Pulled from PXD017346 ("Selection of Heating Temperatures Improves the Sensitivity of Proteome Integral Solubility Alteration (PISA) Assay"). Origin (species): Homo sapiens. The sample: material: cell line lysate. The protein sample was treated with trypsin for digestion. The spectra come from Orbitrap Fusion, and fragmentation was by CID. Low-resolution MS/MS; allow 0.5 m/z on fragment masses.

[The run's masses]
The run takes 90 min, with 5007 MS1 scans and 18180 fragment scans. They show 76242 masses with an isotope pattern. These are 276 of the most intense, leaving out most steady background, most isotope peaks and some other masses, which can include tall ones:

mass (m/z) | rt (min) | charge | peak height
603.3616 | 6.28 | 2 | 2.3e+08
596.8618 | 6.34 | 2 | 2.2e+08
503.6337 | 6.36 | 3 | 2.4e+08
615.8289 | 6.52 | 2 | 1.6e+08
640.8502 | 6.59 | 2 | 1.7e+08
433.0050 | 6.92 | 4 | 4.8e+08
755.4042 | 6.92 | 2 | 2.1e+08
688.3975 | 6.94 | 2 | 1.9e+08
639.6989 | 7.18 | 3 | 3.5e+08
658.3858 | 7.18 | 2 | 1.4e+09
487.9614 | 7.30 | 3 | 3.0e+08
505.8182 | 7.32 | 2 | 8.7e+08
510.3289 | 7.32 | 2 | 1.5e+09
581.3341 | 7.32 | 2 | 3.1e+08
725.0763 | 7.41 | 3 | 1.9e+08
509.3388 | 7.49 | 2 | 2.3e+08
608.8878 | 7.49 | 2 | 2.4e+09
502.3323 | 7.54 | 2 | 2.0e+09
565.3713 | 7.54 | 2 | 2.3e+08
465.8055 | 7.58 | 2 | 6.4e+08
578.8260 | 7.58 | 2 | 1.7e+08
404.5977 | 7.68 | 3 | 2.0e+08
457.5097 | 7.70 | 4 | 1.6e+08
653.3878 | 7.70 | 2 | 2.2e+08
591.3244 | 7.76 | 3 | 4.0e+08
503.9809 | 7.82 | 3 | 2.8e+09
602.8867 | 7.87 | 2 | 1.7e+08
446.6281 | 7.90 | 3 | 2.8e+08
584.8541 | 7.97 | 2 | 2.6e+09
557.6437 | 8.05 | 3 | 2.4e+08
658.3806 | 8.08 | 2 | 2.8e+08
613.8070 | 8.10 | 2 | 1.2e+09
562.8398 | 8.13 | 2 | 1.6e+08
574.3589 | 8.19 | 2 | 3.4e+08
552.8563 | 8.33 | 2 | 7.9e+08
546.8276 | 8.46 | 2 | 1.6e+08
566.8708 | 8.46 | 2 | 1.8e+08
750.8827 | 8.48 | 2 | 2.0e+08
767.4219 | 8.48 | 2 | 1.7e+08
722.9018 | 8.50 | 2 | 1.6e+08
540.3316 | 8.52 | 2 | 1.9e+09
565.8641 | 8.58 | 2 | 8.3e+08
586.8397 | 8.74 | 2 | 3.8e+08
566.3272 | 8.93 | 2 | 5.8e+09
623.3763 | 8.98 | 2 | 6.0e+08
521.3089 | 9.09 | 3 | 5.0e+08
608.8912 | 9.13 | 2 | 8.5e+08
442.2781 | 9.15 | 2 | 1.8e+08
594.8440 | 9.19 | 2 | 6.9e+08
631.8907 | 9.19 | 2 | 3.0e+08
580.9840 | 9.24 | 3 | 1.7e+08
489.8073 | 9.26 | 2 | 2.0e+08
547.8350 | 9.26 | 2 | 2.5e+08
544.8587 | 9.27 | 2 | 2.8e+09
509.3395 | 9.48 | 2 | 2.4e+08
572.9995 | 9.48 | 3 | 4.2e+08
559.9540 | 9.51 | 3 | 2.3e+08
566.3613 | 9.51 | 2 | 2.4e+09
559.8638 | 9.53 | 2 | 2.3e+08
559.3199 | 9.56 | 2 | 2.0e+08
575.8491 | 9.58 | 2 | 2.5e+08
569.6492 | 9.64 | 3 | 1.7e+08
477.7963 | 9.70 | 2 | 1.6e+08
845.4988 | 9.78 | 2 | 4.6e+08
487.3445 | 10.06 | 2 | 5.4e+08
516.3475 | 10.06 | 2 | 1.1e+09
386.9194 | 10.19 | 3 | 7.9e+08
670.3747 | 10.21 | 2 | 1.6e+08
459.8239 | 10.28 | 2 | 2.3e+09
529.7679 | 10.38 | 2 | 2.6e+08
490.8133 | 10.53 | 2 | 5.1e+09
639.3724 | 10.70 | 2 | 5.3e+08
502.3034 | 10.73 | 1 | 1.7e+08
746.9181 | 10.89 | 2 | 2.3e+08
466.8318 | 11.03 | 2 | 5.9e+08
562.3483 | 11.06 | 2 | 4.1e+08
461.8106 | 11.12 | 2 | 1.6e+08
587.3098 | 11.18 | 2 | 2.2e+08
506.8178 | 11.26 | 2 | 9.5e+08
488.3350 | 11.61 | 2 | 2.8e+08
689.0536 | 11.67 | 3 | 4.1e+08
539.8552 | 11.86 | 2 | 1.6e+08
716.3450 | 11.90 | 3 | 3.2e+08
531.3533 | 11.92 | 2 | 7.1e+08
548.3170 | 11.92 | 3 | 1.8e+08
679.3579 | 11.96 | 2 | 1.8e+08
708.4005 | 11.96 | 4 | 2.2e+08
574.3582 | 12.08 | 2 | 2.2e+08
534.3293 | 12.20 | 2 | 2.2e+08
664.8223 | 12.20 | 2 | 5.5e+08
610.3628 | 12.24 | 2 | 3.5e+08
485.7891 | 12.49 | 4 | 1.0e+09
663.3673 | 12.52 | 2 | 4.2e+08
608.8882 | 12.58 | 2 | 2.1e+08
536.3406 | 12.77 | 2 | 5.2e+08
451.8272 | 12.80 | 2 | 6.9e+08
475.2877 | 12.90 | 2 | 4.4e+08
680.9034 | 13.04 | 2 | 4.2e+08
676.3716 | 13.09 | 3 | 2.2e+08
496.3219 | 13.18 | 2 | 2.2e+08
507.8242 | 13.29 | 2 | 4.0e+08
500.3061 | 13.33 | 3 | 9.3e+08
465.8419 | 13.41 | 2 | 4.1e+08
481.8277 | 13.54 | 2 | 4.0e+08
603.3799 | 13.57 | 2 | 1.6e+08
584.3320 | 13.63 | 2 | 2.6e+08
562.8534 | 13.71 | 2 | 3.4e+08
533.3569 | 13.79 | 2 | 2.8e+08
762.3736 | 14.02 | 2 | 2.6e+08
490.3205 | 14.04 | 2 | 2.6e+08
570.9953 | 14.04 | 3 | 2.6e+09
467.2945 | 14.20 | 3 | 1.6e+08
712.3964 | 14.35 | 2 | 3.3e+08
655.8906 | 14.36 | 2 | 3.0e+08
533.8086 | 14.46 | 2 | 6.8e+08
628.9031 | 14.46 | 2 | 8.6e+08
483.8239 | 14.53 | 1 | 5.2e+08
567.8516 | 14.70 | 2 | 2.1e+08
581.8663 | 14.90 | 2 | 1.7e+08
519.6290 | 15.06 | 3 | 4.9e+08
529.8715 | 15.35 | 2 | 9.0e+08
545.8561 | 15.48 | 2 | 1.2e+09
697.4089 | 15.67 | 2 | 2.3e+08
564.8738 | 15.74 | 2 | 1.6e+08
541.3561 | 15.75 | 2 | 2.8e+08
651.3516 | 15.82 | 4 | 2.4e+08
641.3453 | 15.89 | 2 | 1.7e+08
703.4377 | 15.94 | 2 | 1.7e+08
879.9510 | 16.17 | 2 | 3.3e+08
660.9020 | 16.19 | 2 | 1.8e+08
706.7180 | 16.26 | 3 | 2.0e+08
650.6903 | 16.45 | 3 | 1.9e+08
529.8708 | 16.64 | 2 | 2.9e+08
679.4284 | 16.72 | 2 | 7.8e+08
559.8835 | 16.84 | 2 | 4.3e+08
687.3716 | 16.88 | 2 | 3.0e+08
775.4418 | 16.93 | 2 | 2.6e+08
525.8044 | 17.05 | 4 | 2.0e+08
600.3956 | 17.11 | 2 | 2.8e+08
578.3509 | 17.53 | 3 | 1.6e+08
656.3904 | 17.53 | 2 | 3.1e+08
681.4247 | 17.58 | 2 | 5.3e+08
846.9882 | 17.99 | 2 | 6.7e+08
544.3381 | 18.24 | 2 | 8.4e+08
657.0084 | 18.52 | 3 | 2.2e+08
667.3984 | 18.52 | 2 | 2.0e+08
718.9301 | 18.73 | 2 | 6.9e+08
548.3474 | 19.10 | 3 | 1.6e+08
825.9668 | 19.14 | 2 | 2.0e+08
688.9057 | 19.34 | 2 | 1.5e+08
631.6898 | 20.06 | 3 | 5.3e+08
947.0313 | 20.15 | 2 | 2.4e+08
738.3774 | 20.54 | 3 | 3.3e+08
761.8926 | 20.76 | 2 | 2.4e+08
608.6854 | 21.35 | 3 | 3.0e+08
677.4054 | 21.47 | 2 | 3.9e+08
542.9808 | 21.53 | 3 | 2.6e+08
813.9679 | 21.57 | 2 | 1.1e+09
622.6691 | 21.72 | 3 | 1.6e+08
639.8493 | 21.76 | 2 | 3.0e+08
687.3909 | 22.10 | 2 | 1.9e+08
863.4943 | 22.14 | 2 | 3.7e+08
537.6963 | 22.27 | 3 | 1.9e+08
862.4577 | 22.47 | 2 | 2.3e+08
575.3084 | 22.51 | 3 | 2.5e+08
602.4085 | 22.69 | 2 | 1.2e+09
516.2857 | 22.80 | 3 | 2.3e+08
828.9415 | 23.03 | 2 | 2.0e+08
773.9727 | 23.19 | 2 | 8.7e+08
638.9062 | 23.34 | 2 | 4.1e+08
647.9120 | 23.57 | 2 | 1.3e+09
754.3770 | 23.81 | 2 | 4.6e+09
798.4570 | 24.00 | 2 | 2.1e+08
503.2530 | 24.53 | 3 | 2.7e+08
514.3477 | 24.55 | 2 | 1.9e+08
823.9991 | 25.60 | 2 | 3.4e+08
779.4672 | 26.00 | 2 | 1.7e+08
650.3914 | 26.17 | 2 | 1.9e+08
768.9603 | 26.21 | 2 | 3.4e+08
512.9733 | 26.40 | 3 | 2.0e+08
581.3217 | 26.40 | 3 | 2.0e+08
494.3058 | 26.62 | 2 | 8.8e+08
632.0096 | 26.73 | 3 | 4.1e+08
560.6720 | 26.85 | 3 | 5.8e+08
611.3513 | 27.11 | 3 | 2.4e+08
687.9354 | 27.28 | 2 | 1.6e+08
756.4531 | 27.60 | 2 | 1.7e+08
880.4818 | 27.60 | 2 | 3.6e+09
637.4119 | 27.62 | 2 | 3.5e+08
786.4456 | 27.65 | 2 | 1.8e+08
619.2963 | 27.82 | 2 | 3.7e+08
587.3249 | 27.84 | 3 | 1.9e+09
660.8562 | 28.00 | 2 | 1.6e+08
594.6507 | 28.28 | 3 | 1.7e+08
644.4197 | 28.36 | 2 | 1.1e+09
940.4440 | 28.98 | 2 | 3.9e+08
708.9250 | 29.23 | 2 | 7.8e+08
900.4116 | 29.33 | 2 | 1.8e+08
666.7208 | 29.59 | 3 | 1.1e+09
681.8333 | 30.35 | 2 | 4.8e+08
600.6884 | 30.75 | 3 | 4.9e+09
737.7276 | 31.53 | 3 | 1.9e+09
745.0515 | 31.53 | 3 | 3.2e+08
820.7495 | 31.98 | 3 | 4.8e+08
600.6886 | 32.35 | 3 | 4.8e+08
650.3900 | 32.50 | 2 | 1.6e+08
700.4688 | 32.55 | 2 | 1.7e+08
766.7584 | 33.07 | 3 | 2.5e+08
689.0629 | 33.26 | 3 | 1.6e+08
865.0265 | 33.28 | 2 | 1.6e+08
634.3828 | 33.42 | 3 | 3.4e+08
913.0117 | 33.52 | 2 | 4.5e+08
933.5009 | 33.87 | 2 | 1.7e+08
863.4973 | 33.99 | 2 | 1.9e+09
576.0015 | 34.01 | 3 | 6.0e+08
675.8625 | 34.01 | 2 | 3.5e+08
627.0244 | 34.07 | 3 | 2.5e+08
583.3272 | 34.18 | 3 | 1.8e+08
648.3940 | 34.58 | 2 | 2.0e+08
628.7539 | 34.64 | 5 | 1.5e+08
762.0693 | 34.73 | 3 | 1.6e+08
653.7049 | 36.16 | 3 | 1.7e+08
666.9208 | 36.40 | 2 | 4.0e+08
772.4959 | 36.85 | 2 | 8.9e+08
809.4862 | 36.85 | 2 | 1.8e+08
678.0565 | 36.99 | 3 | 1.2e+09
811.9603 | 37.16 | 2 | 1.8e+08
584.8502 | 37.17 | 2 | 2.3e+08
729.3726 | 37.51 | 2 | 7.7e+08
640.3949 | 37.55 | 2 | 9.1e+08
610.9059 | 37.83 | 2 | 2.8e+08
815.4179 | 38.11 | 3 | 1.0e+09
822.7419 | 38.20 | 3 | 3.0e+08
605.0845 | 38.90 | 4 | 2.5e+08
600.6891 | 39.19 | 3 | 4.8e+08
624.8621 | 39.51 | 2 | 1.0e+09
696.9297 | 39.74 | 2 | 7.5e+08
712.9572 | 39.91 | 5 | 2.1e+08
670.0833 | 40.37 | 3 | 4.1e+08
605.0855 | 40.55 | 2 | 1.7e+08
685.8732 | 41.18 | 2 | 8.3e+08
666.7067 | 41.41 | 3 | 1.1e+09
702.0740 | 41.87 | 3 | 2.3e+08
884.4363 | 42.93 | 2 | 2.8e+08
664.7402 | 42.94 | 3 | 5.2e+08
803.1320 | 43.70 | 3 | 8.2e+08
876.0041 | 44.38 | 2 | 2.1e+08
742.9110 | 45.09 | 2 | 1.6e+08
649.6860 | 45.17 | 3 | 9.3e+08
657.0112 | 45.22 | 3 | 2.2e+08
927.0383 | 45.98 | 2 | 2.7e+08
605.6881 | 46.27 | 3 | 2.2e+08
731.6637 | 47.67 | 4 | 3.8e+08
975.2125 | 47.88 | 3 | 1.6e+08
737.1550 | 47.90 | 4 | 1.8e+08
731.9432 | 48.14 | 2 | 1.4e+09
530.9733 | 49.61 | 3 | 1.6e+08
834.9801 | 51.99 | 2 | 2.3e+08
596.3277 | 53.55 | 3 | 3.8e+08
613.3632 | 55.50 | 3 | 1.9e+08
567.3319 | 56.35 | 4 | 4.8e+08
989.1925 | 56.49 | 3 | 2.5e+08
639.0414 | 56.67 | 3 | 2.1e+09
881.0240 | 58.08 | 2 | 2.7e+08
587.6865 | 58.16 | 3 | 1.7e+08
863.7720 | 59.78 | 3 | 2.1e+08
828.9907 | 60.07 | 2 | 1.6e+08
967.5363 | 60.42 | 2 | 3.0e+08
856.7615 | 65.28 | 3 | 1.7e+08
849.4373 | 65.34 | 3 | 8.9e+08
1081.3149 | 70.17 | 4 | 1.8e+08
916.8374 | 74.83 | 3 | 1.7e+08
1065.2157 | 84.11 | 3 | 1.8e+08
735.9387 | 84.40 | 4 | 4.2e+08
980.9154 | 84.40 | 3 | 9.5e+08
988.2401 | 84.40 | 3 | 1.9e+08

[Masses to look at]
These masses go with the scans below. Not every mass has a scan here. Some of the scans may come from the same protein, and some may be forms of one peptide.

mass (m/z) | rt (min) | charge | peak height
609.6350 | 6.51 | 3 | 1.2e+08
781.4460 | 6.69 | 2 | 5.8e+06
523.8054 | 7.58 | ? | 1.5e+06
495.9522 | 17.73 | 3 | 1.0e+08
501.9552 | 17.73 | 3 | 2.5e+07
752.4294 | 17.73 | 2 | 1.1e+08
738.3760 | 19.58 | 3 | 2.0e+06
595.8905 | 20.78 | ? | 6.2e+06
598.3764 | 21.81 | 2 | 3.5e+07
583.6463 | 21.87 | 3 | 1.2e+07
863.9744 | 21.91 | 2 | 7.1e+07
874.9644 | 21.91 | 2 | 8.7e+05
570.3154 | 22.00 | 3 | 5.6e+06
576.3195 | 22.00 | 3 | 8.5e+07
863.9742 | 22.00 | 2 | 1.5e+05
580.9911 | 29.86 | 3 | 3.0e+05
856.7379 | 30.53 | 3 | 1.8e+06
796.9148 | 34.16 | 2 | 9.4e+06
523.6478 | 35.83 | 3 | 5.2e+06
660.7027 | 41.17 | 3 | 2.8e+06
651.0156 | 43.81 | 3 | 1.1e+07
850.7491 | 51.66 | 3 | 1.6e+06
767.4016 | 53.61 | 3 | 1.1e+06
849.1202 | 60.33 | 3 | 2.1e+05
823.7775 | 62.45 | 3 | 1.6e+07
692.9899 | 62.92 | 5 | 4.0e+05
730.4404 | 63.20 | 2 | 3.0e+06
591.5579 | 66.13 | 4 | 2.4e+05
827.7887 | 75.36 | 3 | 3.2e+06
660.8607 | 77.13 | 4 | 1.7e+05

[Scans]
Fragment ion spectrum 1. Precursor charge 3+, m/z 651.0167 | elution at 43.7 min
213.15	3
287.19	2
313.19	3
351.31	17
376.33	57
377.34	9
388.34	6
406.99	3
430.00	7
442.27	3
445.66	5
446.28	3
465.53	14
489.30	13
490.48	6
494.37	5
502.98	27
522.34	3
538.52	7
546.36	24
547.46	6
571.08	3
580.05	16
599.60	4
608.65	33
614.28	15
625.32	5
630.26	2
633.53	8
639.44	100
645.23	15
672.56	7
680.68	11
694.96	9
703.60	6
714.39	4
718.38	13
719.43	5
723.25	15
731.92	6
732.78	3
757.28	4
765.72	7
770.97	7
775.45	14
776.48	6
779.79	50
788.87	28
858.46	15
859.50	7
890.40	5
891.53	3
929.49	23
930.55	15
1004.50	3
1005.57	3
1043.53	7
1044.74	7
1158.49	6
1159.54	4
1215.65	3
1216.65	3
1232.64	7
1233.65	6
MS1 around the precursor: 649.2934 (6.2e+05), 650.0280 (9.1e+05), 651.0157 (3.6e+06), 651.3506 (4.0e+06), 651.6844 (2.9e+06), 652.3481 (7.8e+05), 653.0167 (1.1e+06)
Leading candidate: unidentified

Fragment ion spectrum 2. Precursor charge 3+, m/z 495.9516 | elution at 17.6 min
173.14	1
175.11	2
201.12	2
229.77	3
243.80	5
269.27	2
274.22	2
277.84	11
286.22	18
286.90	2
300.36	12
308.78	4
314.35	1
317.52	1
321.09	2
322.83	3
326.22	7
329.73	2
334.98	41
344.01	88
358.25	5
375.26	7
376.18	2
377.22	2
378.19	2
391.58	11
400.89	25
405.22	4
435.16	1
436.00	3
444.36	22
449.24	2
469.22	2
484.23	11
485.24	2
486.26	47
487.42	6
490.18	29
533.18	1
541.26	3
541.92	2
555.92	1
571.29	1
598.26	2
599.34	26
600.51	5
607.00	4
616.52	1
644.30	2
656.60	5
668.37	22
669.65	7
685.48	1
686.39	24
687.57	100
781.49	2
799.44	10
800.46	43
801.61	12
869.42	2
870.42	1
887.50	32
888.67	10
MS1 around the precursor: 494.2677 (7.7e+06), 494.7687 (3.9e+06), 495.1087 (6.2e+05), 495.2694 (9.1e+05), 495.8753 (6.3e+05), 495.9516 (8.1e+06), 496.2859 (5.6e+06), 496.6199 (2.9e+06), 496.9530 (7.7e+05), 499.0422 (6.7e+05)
Leading candidate: [TMT6plex]-QQISLAT[Dehydrated]QMVR
Confidence: good, 90%
Also possible: none close
From: T-complex protein 1 subunit epsilon (CCT5, P48643)
Identified fragments: y6++ 344.01; b2 486.26; y7 800.46; y8 887.50; precursor-H2O+++ 490.18; b3 599.34; y7++ 400.89; b4 686.39; y8++ 444.36; b4-H2O 668.37; b3++ or y5-NH3++ 300.36; y7 isotope 801.61; y8 isotope 888.67; b5 799.44; b2 isotope 487.42; b1 358.25; b3 isotope 600.51; b10++ 656.60; b9++ 607.00; y5++ 308.78; y3 405.22; b8++ 541.26; b5-H2O 781.49; y1 175.11; y8-H2O 869.42; y8-H2O isotope 870.42

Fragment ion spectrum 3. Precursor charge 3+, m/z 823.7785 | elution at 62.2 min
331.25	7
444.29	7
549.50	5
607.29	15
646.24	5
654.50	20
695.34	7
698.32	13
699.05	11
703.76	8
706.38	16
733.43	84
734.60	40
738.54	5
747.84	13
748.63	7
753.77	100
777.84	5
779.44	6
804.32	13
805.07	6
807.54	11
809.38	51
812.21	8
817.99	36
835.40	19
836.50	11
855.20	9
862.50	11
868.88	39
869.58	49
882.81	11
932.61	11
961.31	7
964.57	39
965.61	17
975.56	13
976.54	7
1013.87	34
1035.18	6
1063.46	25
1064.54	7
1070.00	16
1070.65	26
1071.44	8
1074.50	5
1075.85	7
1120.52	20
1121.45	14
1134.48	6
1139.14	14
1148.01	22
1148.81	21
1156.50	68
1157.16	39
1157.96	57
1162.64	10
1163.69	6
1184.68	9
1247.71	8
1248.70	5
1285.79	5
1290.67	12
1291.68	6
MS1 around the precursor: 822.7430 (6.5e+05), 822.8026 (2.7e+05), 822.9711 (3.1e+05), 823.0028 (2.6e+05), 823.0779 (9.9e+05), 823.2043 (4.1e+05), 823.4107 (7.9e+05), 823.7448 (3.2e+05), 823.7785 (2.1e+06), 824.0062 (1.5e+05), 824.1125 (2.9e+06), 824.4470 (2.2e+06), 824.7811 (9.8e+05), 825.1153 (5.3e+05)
Leading candidate: no reliable match

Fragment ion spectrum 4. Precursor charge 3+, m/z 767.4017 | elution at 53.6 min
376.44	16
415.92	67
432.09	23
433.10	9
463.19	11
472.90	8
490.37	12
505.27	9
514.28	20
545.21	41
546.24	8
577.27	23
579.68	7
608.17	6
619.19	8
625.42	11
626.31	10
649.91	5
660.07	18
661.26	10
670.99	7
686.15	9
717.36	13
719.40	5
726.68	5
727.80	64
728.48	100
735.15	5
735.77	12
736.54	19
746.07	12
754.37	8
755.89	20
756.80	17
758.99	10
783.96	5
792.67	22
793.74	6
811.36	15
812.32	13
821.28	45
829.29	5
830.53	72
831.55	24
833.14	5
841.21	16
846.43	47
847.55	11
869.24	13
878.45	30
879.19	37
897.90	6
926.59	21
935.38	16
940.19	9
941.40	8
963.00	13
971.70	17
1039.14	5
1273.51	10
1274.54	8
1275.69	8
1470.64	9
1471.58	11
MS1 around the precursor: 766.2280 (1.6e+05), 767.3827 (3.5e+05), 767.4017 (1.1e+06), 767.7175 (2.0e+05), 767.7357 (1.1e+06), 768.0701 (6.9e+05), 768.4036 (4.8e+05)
Leading candidate: [Acetyl]-MEELDGEPTVTLIPGVNSK[TMT6plex]
Confidence: firm, 99%
Also possible: none close
From: Nuclear pore complex protein Nup85 (NUP85, Q9BW27)
Identified fragments: y6 830.53; y6++ 415.92; y12++ 727.80; b7 846.43; y14++ 821.28; b4 545.21; y15++ 878.45; y6 isotope 831.55; y3 577.27; b3 432.09; y13++ 792.67; b5 660.07; y1 376.44; y16++ 935.38; b6 717.36; b18++ 963.00; b13++ 735.77; b7 isotope 847.55; y2 463.19; b5 isotope 661.26; b13 1470.64; b3 isotope 433.10; b4 isotope 546.24; y9++ 579.68

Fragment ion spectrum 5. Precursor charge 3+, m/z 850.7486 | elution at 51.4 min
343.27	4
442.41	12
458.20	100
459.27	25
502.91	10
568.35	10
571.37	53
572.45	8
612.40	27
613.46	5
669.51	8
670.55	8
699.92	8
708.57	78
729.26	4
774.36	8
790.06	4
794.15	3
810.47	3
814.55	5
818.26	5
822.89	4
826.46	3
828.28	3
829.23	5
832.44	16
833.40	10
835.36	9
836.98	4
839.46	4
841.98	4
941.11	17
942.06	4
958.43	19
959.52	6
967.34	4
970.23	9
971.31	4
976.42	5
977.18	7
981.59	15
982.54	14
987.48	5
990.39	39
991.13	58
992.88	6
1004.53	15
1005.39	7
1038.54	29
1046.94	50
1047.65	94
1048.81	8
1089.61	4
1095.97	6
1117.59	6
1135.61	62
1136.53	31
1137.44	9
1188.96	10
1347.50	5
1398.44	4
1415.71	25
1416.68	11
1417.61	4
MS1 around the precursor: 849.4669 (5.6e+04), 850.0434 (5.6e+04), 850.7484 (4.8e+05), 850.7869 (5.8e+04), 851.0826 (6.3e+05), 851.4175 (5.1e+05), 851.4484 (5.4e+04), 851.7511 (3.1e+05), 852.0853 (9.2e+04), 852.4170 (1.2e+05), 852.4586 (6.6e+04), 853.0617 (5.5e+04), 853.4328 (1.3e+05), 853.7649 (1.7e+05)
Leading candidate: [TMT6plex]-IVGIGYN[Deamidated]GMPNGC[Carbamidomethyl]SDDVLPWR
Confidence: good, 95%
Also possible: none close
From: Deoxycytidylate deaminase (DCTD, P32321)
Identified fragments: y3 458.20; y12++ 708.57; b9 1135.61; y4 571.37; b18++ 1046.94; b17++ 990.39; b9 isotope 1136.53; b4 612.40; y3 isotope 459.27; y12 1415.71; b16++ 941.11; b6 832.44; b8 1004.53; b17-H2O++ 981.59; b2 442.41; y12 isotope 1416.68; b6 isotope 833.40; b20++ 1188.96; b8++ 502.91; b9++ 568.35; y17++ 970.23; b5 669.51; y4 isotope 572.45; b8 isotope 1005.39; b9-H2O 1117.59; b6-H2O 814.55; b4 isotope 613.46; b1 343.27

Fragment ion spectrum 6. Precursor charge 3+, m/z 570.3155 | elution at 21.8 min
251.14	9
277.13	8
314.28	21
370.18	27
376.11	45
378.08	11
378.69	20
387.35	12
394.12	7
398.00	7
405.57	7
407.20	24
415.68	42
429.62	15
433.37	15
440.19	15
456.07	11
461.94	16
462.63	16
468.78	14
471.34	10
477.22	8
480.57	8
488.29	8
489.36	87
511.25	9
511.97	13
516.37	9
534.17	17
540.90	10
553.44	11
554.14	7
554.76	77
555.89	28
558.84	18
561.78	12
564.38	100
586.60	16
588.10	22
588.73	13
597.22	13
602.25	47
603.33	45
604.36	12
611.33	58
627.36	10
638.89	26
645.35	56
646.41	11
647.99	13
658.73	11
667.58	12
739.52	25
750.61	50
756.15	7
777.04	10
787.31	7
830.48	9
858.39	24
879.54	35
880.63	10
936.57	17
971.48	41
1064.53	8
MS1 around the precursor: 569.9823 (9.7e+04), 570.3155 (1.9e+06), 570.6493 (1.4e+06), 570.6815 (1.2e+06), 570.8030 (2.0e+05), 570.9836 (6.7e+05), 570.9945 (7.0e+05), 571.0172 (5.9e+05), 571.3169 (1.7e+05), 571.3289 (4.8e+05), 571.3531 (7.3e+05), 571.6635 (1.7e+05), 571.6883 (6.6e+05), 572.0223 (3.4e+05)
Leading candidate: [TMT6plex]-YPLFEGQE[Dehydrated]TGK[TMT6plex]
Confidence: tentative, 55%
Also possible: [TMT6plex]-YPLFEGQET[Dehydrated]GK[TMT6plex] (speculative, 35%)
From: Glycine--tRNA ligase (GARS1, P41250)
Identified fragments (top candidate): precursor-H2O+++ 564.38; y4 645.35; b4 750.61; y1 376.11; y6++ 415.68; b5 879.54; b9++ 638.89; b6 936.57; y3 534.17; b5++ 440.19; y2 433.37; b6++ 468.78; b10++ 667.58; y5++ 387.35; y4 isotope 646.41; y4-H2O 627.36; b5 isotope 880.63; y3-H2O 516.37; y6 830.48; b7 1064.53; y7++ 480.57; y8++ 554.14

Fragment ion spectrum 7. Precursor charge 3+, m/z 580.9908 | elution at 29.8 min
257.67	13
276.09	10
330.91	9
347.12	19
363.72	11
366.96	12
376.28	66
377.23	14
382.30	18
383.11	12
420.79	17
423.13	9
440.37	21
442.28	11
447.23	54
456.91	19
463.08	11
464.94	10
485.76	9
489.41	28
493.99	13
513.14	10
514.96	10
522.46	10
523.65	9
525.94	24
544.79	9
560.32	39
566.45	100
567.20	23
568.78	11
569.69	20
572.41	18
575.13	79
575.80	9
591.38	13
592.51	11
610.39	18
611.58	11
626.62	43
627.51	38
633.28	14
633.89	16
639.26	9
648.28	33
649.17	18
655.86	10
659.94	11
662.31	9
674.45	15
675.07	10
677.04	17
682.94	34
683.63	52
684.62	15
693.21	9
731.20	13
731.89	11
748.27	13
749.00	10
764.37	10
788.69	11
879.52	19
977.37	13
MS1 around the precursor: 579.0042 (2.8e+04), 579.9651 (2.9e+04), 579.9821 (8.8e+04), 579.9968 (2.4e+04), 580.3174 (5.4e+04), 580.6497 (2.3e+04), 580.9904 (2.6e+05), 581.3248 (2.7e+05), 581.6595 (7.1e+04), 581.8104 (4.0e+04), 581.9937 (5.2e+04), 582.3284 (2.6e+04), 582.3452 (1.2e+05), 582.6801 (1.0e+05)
Leading candidate: no reliable match

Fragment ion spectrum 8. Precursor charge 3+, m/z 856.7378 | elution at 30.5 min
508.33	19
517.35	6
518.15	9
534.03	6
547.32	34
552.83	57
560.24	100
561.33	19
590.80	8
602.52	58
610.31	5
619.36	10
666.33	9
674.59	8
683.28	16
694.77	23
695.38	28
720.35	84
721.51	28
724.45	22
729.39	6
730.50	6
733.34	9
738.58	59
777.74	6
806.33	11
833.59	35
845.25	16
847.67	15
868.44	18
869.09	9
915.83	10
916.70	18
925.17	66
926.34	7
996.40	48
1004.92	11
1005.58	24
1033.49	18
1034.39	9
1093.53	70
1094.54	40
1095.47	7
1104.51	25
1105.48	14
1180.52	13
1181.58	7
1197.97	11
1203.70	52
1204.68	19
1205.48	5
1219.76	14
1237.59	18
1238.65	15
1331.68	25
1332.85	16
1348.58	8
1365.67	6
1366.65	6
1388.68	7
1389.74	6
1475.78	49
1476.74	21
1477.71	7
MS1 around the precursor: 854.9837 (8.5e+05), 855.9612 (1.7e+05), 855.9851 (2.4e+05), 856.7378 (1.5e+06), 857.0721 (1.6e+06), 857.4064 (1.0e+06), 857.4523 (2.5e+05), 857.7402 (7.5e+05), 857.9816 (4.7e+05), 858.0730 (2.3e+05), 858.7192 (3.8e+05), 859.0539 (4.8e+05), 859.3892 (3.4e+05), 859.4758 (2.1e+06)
Leading candidate: [TMT6plex]-C[Carbamidomethyl]LNETWAVQGSPYLC[Carbamidomethyl]PQC[Carbamidomethyl]R
Confidence: firm, 99%
Also possible: none close
From: E3 ubiquitin/ISG15 ligase TRIM25 (TRIM25, Q14258)
Identified fragments: y4 560.24; y5 720.35; y8 1093.53; b14++ 925.17; b11++ 738.58; b8++ 602.52; b7++ 552.83; b8 1203.70; b11 1475.78; y7 996.40; y8 isotope 1094.54; y6 833.59; y8++ 547.32; y5 isotope 721.51; b9 1331.68; b7 1104.51; b10++ 694.77; b11 isotope 1476.74; y4 isotope 561.33; b8 isotope 1204.68; y10 1237.59; b13++ 868.44; b6 or y17++ 1033.49; b9 isotope 1332.85; y11++ 683.28; y10 isotope 1238.65; b7 isotope 1105.48; y9 1180.52; b15++ 1004.92; b18++ 1197.97; y10++ 619.36; b9++ 666.33; y9++ 590.80; y11-NH3 1348.58; y9 isotope 1181.58; b10 1388.68; y11 isotope 1366.65; b6++ 517.35; b10 isotope 1389.74; y11 1365.67; y10-H2O++ 610.31

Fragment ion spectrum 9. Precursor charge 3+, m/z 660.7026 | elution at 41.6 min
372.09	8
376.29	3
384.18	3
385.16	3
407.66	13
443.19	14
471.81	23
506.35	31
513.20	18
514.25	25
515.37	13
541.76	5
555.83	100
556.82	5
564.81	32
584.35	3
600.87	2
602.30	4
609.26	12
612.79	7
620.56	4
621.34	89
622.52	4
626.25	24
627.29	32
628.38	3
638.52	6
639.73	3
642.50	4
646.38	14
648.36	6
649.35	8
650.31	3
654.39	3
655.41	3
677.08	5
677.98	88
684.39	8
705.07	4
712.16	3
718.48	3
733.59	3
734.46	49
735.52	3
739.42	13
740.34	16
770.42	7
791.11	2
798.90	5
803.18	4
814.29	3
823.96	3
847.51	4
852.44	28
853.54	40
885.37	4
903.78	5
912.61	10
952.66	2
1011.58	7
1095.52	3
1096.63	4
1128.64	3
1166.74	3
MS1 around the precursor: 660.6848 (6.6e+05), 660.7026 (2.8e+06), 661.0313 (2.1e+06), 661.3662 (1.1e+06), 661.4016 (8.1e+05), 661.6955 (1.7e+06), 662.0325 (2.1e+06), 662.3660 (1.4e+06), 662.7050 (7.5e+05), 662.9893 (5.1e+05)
Leading candidate: [TMT6plex]-AC[Carbamidomethyl]ANPAAGSVILLE[Dehydrated]NLR
Confidence: speculative, 25%
Also possible: none close
From: Phosphoglycerate kinase 1 (PGK1, P00558), if the peptide is right
Identified fragments: b10-H2O++ 555.83; b11++ 621.34; b12++ 677.98; b13++ 734.46; b10++ 564.81; b9-H2O++ 506.35; y7 852.44; b3-H2O 514.25; y5 626.25; b8++ 471.81; y4 513.20; b2-H2O 443.19; b4 646.38; y6 739.42; b6++ 407.66; y5-NH3 609.26; b5++ 372.09; b7 885.37; b6 814.29; y3-H2O 384.18; b10 1128.64; y11 1166.74; y10 1095.52

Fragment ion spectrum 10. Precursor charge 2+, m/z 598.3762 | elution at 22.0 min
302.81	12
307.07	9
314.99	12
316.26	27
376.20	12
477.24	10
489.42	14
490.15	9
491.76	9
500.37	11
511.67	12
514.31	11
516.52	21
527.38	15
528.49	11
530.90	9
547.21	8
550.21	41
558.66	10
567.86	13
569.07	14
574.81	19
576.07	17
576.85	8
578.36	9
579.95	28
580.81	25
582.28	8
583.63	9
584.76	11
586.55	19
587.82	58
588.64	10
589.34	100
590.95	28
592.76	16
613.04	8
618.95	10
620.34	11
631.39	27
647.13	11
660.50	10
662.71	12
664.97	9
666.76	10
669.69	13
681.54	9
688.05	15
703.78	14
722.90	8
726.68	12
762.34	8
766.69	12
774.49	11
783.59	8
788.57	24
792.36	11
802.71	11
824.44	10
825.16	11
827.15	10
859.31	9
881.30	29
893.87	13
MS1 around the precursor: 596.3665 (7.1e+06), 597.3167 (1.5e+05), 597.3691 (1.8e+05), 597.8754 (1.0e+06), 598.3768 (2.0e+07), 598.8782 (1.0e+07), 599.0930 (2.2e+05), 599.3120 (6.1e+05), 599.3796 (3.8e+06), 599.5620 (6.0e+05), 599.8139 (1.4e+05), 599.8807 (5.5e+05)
Leading candidate: no confident match

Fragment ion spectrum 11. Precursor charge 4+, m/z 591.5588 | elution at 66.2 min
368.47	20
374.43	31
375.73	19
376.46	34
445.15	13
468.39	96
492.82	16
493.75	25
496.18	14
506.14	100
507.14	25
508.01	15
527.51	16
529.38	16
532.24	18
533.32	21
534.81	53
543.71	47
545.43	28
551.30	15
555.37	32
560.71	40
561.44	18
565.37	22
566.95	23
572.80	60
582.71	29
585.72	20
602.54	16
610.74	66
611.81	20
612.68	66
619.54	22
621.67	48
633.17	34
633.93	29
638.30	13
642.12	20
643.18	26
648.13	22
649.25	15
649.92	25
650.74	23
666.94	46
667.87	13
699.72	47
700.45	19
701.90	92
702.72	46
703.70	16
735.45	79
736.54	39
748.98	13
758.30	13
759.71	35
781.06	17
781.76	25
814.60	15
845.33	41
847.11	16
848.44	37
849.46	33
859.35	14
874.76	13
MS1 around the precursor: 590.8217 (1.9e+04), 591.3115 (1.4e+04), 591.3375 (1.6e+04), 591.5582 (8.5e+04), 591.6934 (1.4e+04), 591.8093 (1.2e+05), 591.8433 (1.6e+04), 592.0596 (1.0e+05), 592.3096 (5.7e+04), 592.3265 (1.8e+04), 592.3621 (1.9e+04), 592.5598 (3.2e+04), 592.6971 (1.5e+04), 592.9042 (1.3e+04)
Leading candidate: no confident match

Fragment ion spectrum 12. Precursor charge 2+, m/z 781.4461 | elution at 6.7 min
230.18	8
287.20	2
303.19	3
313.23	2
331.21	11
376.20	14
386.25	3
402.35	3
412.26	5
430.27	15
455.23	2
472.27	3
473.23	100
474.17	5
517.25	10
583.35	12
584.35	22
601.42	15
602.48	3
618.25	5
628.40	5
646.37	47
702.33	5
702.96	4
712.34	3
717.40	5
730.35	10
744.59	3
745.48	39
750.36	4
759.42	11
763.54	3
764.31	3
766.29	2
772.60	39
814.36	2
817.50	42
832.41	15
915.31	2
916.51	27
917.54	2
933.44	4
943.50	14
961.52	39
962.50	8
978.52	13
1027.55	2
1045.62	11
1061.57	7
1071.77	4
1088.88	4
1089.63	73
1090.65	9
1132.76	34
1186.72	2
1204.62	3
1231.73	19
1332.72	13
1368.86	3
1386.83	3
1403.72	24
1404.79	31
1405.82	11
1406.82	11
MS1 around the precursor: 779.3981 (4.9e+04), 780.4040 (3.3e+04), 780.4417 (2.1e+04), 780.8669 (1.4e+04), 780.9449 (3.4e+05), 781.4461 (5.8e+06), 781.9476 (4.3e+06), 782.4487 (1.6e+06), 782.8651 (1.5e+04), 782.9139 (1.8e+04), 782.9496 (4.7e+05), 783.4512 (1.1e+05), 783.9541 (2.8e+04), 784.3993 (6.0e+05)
Leading candidate: [TMT6plex]-TVSEVSEQPK[TMT6plex]
Confidence: firm, 99%
Also possible: none close
From: G patch domain-containing protein 8 (GPATCH8, Q9UKJ3)
Identified fragments: y2 473.23; b8 1089.63; b4 646.37; y5 817.50; precursor-H2O++ 772.60; b7 961.52; b5 745.48; y8 1132.76; y6 916.51; y3-NH3 584.35; y9 1231.73; y3 601.42; b6 832.41; b2 430.27; b7-H2O 943.50; y1 376.20; y3-H2O 583.35; y7 1045.62; b1 331.21; b3 517.25; y4 730.35; b8 isotope 1090.65; b7 isotope 962.50; a8 1061.57; y2 isotope 474.17; b4-H2O 628.40; a5 717.40; b2-H2O 412.26; a7 933.44; y4-H2O 712.34; a2 402.35; a1 303.19; y3 isotope 602.48; y2-H2O 455.23; y6 isotope 917.54; y7-H2O 1027.55; b9 1186.72

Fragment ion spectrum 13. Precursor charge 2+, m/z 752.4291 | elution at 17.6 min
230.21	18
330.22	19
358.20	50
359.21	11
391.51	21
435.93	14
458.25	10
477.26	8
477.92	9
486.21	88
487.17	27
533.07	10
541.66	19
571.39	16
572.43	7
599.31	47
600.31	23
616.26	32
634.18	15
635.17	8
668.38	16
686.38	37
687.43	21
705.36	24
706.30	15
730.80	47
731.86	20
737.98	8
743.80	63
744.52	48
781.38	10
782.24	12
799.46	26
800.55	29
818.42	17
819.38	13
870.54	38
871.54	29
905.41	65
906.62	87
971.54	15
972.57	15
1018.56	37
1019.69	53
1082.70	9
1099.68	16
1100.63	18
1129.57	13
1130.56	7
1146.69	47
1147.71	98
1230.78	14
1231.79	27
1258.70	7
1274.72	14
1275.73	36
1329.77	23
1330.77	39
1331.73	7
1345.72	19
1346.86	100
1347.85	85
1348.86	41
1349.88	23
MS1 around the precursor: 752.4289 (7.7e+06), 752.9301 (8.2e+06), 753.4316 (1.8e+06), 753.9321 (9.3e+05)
Relative to scan 2, this peptide measures about 18.01 Da heavier. Shared peaks include that scan's b1, b2, b3, b4 and b5. Shifted by that mass: scan 2's y7 to 818.42, y8 to 905.41.
Leading candidate: [TMT6plex]-QQISLATQMVR
Confidence: firm, 99%
Also possible: none close
From: T-complex protein 1 subunit epsilon (CCT5, P48643)
Identified fragments: b2 486.21; y8 905.41; precursor-H2O++ 743.80; b1 358.20; b3 599.31; y10 1146.69; b6 870.54; y9 1018.56; b4 686.38; b2 isotope 487.17; b5 799.46; y6 705.36; b3 isotope 600.31; b10 1329.77; b4 isotope 687.43; a1 330.22; y7 818.42; b4-H2O 668.38; a3 571.39; b8 1099.68; y5 634.18; b7 971.54; b9 1230.78; y10-NH3 1129.57; b1 isotope 359.21; b5-H2O 781.38; a2 458.25; y5 isotope 635.17; y10-NH3 isotope 1130.56

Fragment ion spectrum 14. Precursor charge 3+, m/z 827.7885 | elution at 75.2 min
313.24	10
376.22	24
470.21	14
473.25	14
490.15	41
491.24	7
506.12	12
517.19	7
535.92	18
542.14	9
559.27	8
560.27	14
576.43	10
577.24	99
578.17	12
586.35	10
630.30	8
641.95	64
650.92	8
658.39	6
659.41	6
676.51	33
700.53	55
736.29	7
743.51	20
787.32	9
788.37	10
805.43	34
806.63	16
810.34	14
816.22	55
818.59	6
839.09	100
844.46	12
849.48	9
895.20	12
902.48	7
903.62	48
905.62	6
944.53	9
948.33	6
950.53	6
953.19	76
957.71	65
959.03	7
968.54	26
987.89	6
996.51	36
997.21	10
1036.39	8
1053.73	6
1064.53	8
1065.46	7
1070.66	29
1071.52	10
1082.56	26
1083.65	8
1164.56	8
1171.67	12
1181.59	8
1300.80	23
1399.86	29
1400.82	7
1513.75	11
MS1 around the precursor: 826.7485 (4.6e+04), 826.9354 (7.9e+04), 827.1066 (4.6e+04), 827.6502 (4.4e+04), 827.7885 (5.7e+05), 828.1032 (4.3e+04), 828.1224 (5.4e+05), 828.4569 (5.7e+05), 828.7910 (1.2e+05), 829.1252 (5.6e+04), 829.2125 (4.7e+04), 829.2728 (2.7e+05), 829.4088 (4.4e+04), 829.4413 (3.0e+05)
Leading candidate: [TMT6plex]-GDDILTILTEVNYEVSNK[TMT6plex]
Confidence: firm, 99%
Also possible: none close
From: Caspase-8 (CASP8, Q14790)
Identified fragments: b13++ 839.09; y3 577.24; b15++ 953.19; b7 957.71; b10-H2O++ 641.95; b11++ 700.53; b14++ 903.62; y2 490.15; b16++ 996.51; y5 805.43; y4 676.51; b8 1070.66; b11 1399.86; y6 968.54; y7 1082.56; y1 376.22; b10 1300.80; b5 743.51; b8++ 535.92; y5 isotope 806.63; y2-NH3 473.25; y3-NH3 560.27; y3 isotope 578.17; b6 844.46; b9 1171.67; b12 1513.75; y5-NH3 788.37; b8 isotope 1071.52; b9++ 586.35; y7++ 542.14; b10++ 650.92; y8-NH3 1164.56; y8 1181.59; y3-H2O 559.27; y7 isotope 1083.65; b4 630.30; y7-H2O 1064.53; y2 isotope 491.24; b11 isotope 1400.82; b3 517.19; b17++ 1053.73; y4-NH3 659.41; y6-H2O 950.53; y4-H2O 658.39

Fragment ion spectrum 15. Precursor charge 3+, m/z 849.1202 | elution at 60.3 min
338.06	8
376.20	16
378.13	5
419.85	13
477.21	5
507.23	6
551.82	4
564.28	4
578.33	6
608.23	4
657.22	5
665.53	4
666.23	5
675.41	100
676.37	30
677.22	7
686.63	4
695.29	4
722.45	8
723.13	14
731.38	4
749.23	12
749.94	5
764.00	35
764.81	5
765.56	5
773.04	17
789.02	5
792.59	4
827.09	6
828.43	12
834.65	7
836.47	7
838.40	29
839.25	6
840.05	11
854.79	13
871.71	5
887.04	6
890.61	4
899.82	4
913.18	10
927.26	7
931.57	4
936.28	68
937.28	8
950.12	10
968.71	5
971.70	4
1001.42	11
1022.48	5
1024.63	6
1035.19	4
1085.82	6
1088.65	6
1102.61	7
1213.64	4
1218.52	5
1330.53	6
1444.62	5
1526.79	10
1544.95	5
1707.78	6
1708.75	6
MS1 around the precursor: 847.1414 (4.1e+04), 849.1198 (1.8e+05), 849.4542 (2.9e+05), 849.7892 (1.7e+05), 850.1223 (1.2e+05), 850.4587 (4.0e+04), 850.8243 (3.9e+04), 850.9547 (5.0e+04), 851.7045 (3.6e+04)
Leading candidate: TYLVSGQPLEEIITYYPAMK[TMT6plex]
Confidence: firm, 99%
Also possible: none close
From: Prostaglandin E synthase 2 (PTGES2, Q9H7Z7)
Identified fragments: y4 675.41; b16++ 936.28; b14-H2O++ 764.00; y4 isotope 676.37; y5 838.40; b14++ 773.04; y1 376.20; y5++ 419.85; b15++ 854.79; b8-H2O 828.43; b7 749.23; y6 1001.42; b14-H2O 1526.79; y4++ 338.06; b13++ 722.45; y7 1102.61; b12 1330.53; y5 isotope 839.25; b10 1088.65; b15 isotope 1708.75; y2 507.23; b15 1707.78; y3 578.33; b4 477.21; b14 1544.95; b3 378.13; b7-H2O 731.38; y8++ 608.23; y7++ 551.82; y16++ 1035.19; b5 564.28

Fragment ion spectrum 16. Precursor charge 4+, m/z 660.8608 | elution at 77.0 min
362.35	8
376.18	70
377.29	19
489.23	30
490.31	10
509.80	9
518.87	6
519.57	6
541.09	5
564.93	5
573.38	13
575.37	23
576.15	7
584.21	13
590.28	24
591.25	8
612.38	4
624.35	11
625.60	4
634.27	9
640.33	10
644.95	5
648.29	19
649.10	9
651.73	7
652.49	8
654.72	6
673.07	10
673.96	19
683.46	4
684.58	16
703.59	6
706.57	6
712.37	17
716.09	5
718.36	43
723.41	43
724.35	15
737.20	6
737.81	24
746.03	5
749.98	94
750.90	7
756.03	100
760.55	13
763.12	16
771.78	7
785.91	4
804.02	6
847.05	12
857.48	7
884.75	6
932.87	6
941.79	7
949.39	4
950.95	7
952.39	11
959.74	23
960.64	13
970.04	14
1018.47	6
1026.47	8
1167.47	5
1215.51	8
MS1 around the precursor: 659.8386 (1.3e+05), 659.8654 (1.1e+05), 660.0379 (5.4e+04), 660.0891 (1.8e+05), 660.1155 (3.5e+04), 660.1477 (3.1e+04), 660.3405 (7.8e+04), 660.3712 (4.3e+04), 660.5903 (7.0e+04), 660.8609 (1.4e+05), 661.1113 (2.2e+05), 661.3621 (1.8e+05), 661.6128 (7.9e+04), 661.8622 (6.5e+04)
Leading candidate: [TMT6plex]-FSC[Carbamidomethyl]VPESMQPFDLLGITIK[TMT6plex]
Confidence: firm, 99%
Also possible: none close
From: Multivesicular body subunit 12B (MVB12B, Q9H7P6)
Identified fragments: y1 376.18; b4 723.41; y2 489.23; y11++ 737.81; y15++ 959.74; b9++ 648.29; b4 isotope 724.35; y3-NH3 573.38; y5 760.55; b3 624.35; y2 isotope 490.31; y4 703.59; b7-H2O 1018.47; b8 1167.47; b6 949.39

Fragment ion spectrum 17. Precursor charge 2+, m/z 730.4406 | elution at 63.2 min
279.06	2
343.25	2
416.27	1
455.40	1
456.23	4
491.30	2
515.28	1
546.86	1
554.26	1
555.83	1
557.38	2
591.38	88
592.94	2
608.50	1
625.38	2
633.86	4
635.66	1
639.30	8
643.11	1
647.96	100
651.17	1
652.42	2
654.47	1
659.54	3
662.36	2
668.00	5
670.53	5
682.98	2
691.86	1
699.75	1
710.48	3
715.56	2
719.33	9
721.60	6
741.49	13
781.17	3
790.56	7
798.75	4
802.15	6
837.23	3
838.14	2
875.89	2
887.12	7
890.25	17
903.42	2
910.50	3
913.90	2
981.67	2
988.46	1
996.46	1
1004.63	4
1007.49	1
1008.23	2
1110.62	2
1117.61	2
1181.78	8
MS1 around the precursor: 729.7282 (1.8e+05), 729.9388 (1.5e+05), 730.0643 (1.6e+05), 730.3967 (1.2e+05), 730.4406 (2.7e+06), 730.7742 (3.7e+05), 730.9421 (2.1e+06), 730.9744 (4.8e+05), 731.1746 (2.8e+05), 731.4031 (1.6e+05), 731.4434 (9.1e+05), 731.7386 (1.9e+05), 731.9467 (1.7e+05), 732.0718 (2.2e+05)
Leading candidate: [TMT6plex]-IITLAGPTNAIF
Confidence: firm, 99%
Also possible: none close
From: Poly(rC)-binding protein 2 (PCBP2, Q15366)
Identified fragments: b5 741.49; y7 719.33; b10 1181.78; y8 790.56; precursor-H2O++ 721.60; b4 670.53; y10 1004.63; b2 456.23; b6 798.75; b4-H2O 652.42; b1 343.25; y11 1117.61

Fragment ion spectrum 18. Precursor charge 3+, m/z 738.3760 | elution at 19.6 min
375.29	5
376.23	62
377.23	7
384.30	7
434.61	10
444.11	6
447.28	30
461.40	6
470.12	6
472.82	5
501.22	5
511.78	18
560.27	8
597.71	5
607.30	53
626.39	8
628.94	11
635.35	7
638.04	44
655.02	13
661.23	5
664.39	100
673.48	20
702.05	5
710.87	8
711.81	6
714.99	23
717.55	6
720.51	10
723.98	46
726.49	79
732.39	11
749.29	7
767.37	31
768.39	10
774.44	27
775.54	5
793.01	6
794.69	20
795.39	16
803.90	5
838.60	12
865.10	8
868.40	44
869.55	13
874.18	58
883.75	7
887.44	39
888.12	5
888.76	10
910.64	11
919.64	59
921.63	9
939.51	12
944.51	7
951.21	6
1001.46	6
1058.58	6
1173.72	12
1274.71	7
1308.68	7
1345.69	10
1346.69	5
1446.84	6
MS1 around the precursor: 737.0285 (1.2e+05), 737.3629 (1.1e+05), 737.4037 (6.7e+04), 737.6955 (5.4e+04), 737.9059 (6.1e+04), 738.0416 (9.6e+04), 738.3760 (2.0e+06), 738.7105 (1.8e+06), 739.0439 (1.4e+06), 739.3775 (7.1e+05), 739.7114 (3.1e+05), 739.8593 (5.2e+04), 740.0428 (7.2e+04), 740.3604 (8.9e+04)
Leading candidate: [TMT6plex]-GC[Carbamidomethyl]ITIIGGGDTATC[Carbamidomethyl]C[Carbamidomethyl]AK[TMT6plex]
Confidence: firm, 99%
Also possible: none close
From: Phosphoglycerate kinase 1 (PGK1, P00558)
Identified fragments: y1 376.23; b16++ 919.64; y3 607.30; b13++ 723.98; b11++ 638.04; y5 868.40; b6 887.44; y4 767.37; y2 447.28; b5 774.44; b13-H2O++ 714.99; b12++ 673.48; b14-H2O++ or b14-NH3++ 795.39; y11-H2O++ 655.02; b10 1173.72; y6 939.51; b16-H2O++ 910.64; precursor-H2O+++ 732.39; b11-H2O++ 628.94; b12 1345.69; y12++ 720.51; y4 isotope 768.39; y5++ 434.61; y10-H2O++ 626.39; b3 560.27; b11 1274.71; y1 isotope 377.23; y4++ 384.30; y10++ 635.35; y4-H2O 749.29; b7 944.51; b8 1001.46; b13 1446.84; b9 1058.58; b8++ 501.22; b4 661.23; b5 isotope 775.54; b14++ 803.90; b12 isotope 1346.69

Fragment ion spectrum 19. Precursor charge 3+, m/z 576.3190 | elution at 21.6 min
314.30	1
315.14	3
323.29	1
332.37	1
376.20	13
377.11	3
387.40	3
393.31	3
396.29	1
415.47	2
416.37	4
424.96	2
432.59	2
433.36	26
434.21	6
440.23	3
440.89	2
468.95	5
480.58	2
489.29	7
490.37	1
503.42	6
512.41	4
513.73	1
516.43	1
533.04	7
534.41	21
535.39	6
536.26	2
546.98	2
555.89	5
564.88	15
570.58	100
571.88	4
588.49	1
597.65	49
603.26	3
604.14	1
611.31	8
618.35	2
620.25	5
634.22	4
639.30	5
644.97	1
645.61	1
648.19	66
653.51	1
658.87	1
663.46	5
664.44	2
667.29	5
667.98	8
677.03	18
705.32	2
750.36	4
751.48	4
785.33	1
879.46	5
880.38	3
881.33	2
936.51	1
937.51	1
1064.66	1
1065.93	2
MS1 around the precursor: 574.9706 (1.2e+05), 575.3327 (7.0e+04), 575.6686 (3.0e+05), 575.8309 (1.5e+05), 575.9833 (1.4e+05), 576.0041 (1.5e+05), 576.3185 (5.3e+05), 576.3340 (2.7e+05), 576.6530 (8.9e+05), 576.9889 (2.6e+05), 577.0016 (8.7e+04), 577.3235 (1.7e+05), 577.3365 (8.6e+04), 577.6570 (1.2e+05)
Leading candidate: [TMT6plex]-YPLFEGQETGK[TMT6plex]
Confidence: firm, 99%
Also possible: none close
From: Glycine--tRNA ligase (GARS1, P41250)
Identified fragments: precursor-H2O+++ 570.58; b9++ 648.19; b8++ 597.65; y2 433.36; y3 534.41; y1 376.20; y9-NH3++ 611.31; y10++ 667.98; y7++ 489.29; y2 isotope 434.21; y3 isotope 535.39; y4 663.46; b5 879.46; b6++ 468.95; b4 750.36; b3 603.26; y1 isotope 377.11; b5 isotope 880.38; b5++ 440.23; b1 393.31; y6++ 424.96; y4 isotope 664.44; b3 isotope 604.14; b6 936.51

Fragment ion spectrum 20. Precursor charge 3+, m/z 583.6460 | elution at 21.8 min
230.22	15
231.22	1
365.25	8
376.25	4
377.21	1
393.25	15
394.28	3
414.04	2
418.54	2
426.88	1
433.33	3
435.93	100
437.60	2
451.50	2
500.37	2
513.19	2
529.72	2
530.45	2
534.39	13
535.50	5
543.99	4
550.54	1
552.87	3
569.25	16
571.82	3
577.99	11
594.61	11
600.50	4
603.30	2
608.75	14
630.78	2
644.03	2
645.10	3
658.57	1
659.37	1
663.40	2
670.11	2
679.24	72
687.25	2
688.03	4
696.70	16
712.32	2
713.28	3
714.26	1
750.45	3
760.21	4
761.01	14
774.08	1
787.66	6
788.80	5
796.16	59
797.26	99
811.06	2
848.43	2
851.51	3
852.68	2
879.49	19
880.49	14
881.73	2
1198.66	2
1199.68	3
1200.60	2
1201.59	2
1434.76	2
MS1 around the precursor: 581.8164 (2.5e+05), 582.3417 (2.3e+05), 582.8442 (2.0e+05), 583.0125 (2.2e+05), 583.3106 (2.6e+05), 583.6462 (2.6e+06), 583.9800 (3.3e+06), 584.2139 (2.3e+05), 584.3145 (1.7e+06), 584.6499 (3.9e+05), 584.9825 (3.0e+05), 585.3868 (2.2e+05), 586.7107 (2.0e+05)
Against scan 19, the neutral mass is about 21.98 Da heavier. The peaks in common include scan 19's b1, b3, b4, y1, y2 and y3. Moved by the same mass, divided by the ion's charge: that scan's b5++ to 451.50, b8++ to 608.75, y7++ to 500.37, y10++ to 679.24.
Leading candidate: [TMT6plex]-YPLFEGQETGK[TMT6plex] + a sodium ion in place of a proton (+21.982 Da) (site open)
Confidence: good, 90%
Also possible: none close
From: Glycine--tRNA ligase (GARS1, P41250)
Identified fragments: y10++ 679.24; b1 393.25; b8++ 608.75; y3 534.39; precursor-H2O+++ 577.99; a1 365.25; y3 isotope 535.50; y1 376.25; b7++ 543.99; b1 isotope 394.28; y2 433.33; b4 750.45; b3 603.30; b5++ 451.50; b10++ 687.25; y7++ 500.37; y6 848.43; y1 isotope 377.21

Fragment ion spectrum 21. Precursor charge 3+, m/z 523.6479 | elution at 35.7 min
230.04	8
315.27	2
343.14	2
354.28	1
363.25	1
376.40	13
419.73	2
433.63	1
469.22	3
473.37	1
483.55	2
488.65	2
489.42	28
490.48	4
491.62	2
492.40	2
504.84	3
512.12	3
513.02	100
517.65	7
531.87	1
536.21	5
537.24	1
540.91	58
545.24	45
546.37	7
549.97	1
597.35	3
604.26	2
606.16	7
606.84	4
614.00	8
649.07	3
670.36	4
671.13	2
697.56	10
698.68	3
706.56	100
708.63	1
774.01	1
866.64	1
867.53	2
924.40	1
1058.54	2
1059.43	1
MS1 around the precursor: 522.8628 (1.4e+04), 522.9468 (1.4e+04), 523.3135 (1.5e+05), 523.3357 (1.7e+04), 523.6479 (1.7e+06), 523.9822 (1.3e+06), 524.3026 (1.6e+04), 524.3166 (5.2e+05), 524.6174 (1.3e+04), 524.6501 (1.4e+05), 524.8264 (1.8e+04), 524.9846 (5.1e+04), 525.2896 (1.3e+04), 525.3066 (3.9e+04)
Leading candidate: [TMT6plex]-ISDSVLVDIK[TMT6plex] with a sodium ion in place of a proton (+21.982 Da) (unlocalised)
Confidence: good, 90%
Also possible: none close
From: T-complex protein 1 subunit epsilon (CCT5, P48643)
Identified fragments: y7++ 513.02; b8++ 540.91; b3 545.24; y2 489.42; y1 376.40; y9++ 614.00; b3 isotope 546.37; y2 isotope 490.48; y6++ 469.22; b9++ 597.35; y5++ 419.73

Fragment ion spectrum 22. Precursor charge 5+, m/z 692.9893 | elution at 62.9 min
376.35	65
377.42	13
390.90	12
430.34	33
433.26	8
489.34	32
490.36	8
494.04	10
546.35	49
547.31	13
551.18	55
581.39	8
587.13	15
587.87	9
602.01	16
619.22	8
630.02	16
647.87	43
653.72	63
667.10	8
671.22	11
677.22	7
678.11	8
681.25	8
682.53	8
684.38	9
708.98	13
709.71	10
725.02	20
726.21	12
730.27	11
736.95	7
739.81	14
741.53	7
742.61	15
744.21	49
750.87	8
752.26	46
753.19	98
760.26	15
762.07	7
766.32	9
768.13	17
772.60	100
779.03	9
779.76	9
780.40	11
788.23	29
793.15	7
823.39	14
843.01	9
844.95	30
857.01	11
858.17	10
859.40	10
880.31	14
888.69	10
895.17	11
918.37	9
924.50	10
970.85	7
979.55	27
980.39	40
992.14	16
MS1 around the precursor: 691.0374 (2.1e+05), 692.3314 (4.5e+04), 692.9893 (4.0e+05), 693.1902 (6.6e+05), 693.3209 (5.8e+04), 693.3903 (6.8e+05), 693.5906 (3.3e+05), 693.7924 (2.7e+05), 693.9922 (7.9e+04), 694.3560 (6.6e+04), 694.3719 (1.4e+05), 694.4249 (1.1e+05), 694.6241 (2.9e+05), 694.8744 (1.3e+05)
Leading candidate: [TMT6plex]-GGPFTAVQITNTTGLAQAPGLASQGISFGIK[TMT6plex]
Confidence: good, 90%
Also possible: none close
From: G patch domain-containing protein 8 (GPATCH8, Q9UKJ3)
Identified fragments: y1 376.35; y3 546.35; y2 489.34; b18++ 979.55; b6 760.26; y1 isotope 377.42; y3 isotope 547.31; y5++ 390.90; y5 780.40; y2 isotope 490.36

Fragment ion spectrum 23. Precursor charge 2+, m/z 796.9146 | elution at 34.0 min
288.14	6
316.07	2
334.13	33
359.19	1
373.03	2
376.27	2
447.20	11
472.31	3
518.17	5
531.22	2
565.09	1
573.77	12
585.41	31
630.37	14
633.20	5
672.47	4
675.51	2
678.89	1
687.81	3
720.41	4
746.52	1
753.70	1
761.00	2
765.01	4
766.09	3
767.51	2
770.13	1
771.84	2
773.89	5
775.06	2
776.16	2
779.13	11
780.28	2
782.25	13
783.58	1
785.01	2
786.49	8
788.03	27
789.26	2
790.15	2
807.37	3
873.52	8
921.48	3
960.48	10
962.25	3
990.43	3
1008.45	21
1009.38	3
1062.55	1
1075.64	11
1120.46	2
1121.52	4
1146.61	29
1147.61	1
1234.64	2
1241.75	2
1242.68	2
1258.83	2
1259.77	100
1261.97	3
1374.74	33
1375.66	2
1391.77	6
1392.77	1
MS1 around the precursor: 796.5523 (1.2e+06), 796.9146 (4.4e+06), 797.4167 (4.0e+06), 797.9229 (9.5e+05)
Leading candidate: none found

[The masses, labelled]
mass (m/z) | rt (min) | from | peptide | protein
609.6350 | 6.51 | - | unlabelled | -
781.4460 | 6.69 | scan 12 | [TMT6plex]-TVSEVSEQPK[TMT6plex] | GPATCH8
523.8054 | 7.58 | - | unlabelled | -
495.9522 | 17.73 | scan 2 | [TMT6plex]-QQISLAT[Dehydrated]QMVR | CCT5
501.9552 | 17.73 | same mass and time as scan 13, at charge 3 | [TMT6plex]-QQISLATQMVR | CCT5
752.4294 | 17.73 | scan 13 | [TMT6plex]-QQISLATQMVR | CCT5
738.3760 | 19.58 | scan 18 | [TMT6plex]-GC[Carbamidomethyl]ITIIGGGDTATC[Carbamidomethyl]C[Carbamidomethyl]AK[TMT6plex] | PGK1
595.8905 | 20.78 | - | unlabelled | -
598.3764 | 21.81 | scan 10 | unlabelled | -
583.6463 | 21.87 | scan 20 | [TMT6plex]-YPLFEGQETGK[TMT6plex] plus a sodium ion in place of a proton (+21.982 Da), site not determined | GARS1
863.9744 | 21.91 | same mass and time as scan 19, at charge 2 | [TMT6plex]-YPLFEGQETGK[TMT6plex] | GARS1
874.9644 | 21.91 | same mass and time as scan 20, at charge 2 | [TMT6plex]-YPLFEGQETGK[TMT6plex] + a sodium ion in place of a proton (+21.982 Da) (site open) | GARS1
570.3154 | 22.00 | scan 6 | [TMT6plex]-YPLFEGQE[Dehydrated]TGK[TMT6plex] (site uncertain) | GARS1
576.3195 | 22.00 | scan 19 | [TMT6plex]-YPLFEGQETGK[TMT6plex] | GARS1
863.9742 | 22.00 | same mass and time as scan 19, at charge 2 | [TMT6plex]-YPLFEGQETGK[TMT6plex] | GARS1
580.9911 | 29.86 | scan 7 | unlabelled | -
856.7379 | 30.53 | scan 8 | [TMT6plex]-C[Carbamidomethyl]LNETWAVQGSPYLC[Carbamidomethyl]PQC[Carbamidomethyl]R | TRIM25
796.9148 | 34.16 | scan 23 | unlabelled | -
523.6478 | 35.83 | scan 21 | [TMT6plex]-ISDSVLVDIK[TMT6plex] and a sodium ion in place of a proton (+21.982 Da), position not fixed by the fragments | CCT5
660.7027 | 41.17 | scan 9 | [TMT6plex]-AC[Carbamidomethyl]ANPAAGSVILLE[Dehydrated]NLR (only a guess) | PGK1, if the peptide is right
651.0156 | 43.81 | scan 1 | unlabelled | -
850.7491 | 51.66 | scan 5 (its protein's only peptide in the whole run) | [TMT6plex]-IVGIGYN[Deamidated]GMPNGC[Carbamidomethyl]SDDVLPWR | DCTD (rests on one peptide)
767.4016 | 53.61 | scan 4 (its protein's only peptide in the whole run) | [Acetyl]-MEELDGEPTVTLIPGVNSK[TMT6plex] | NUP85 (rests on one peptide)
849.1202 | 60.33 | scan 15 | TYLVSGQPLEEIITYYPAMK[TMT6plex] | PTGES2
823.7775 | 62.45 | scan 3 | unlabelled | -
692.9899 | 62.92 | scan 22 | [TMT6plex]-GGPFTAVQITNTTGLAQAPGLASQGISFGIK[TMT6plex] | GPATCH8
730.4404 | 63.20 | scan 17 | [TMT6plex]-IITLAGPTNAIF | PCBP2
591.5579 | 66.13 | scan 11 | unlabelled | -
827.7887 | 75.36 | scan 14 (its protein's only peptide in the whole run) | [TMT6plex]-GDDILTILTEVNYEVSNK[TMT6plex] | CASP8 (rests on one peptide)
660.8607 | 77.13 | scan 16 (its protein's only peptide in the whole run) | [TMT6plex]-FSC[Carbamidomethyl]VPESMQPFDLLGITIK[TMT6plex] | MVB12B (rests on one peptide)

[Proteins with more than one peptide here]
- Scans 2, 13 and 21: 2 peptides of T-complex protein 1 subunit epsilon (CCT5, P48643). These scans cover residues 151-160 and 515-525 of its 541 residues.
- Scans 12 and 22: 2 peptides of G patch domain-containing protein 8 (GPATCH8, Q9UKJ3). These scans cover residues 258-288 and 457-466 of its 1502 residues.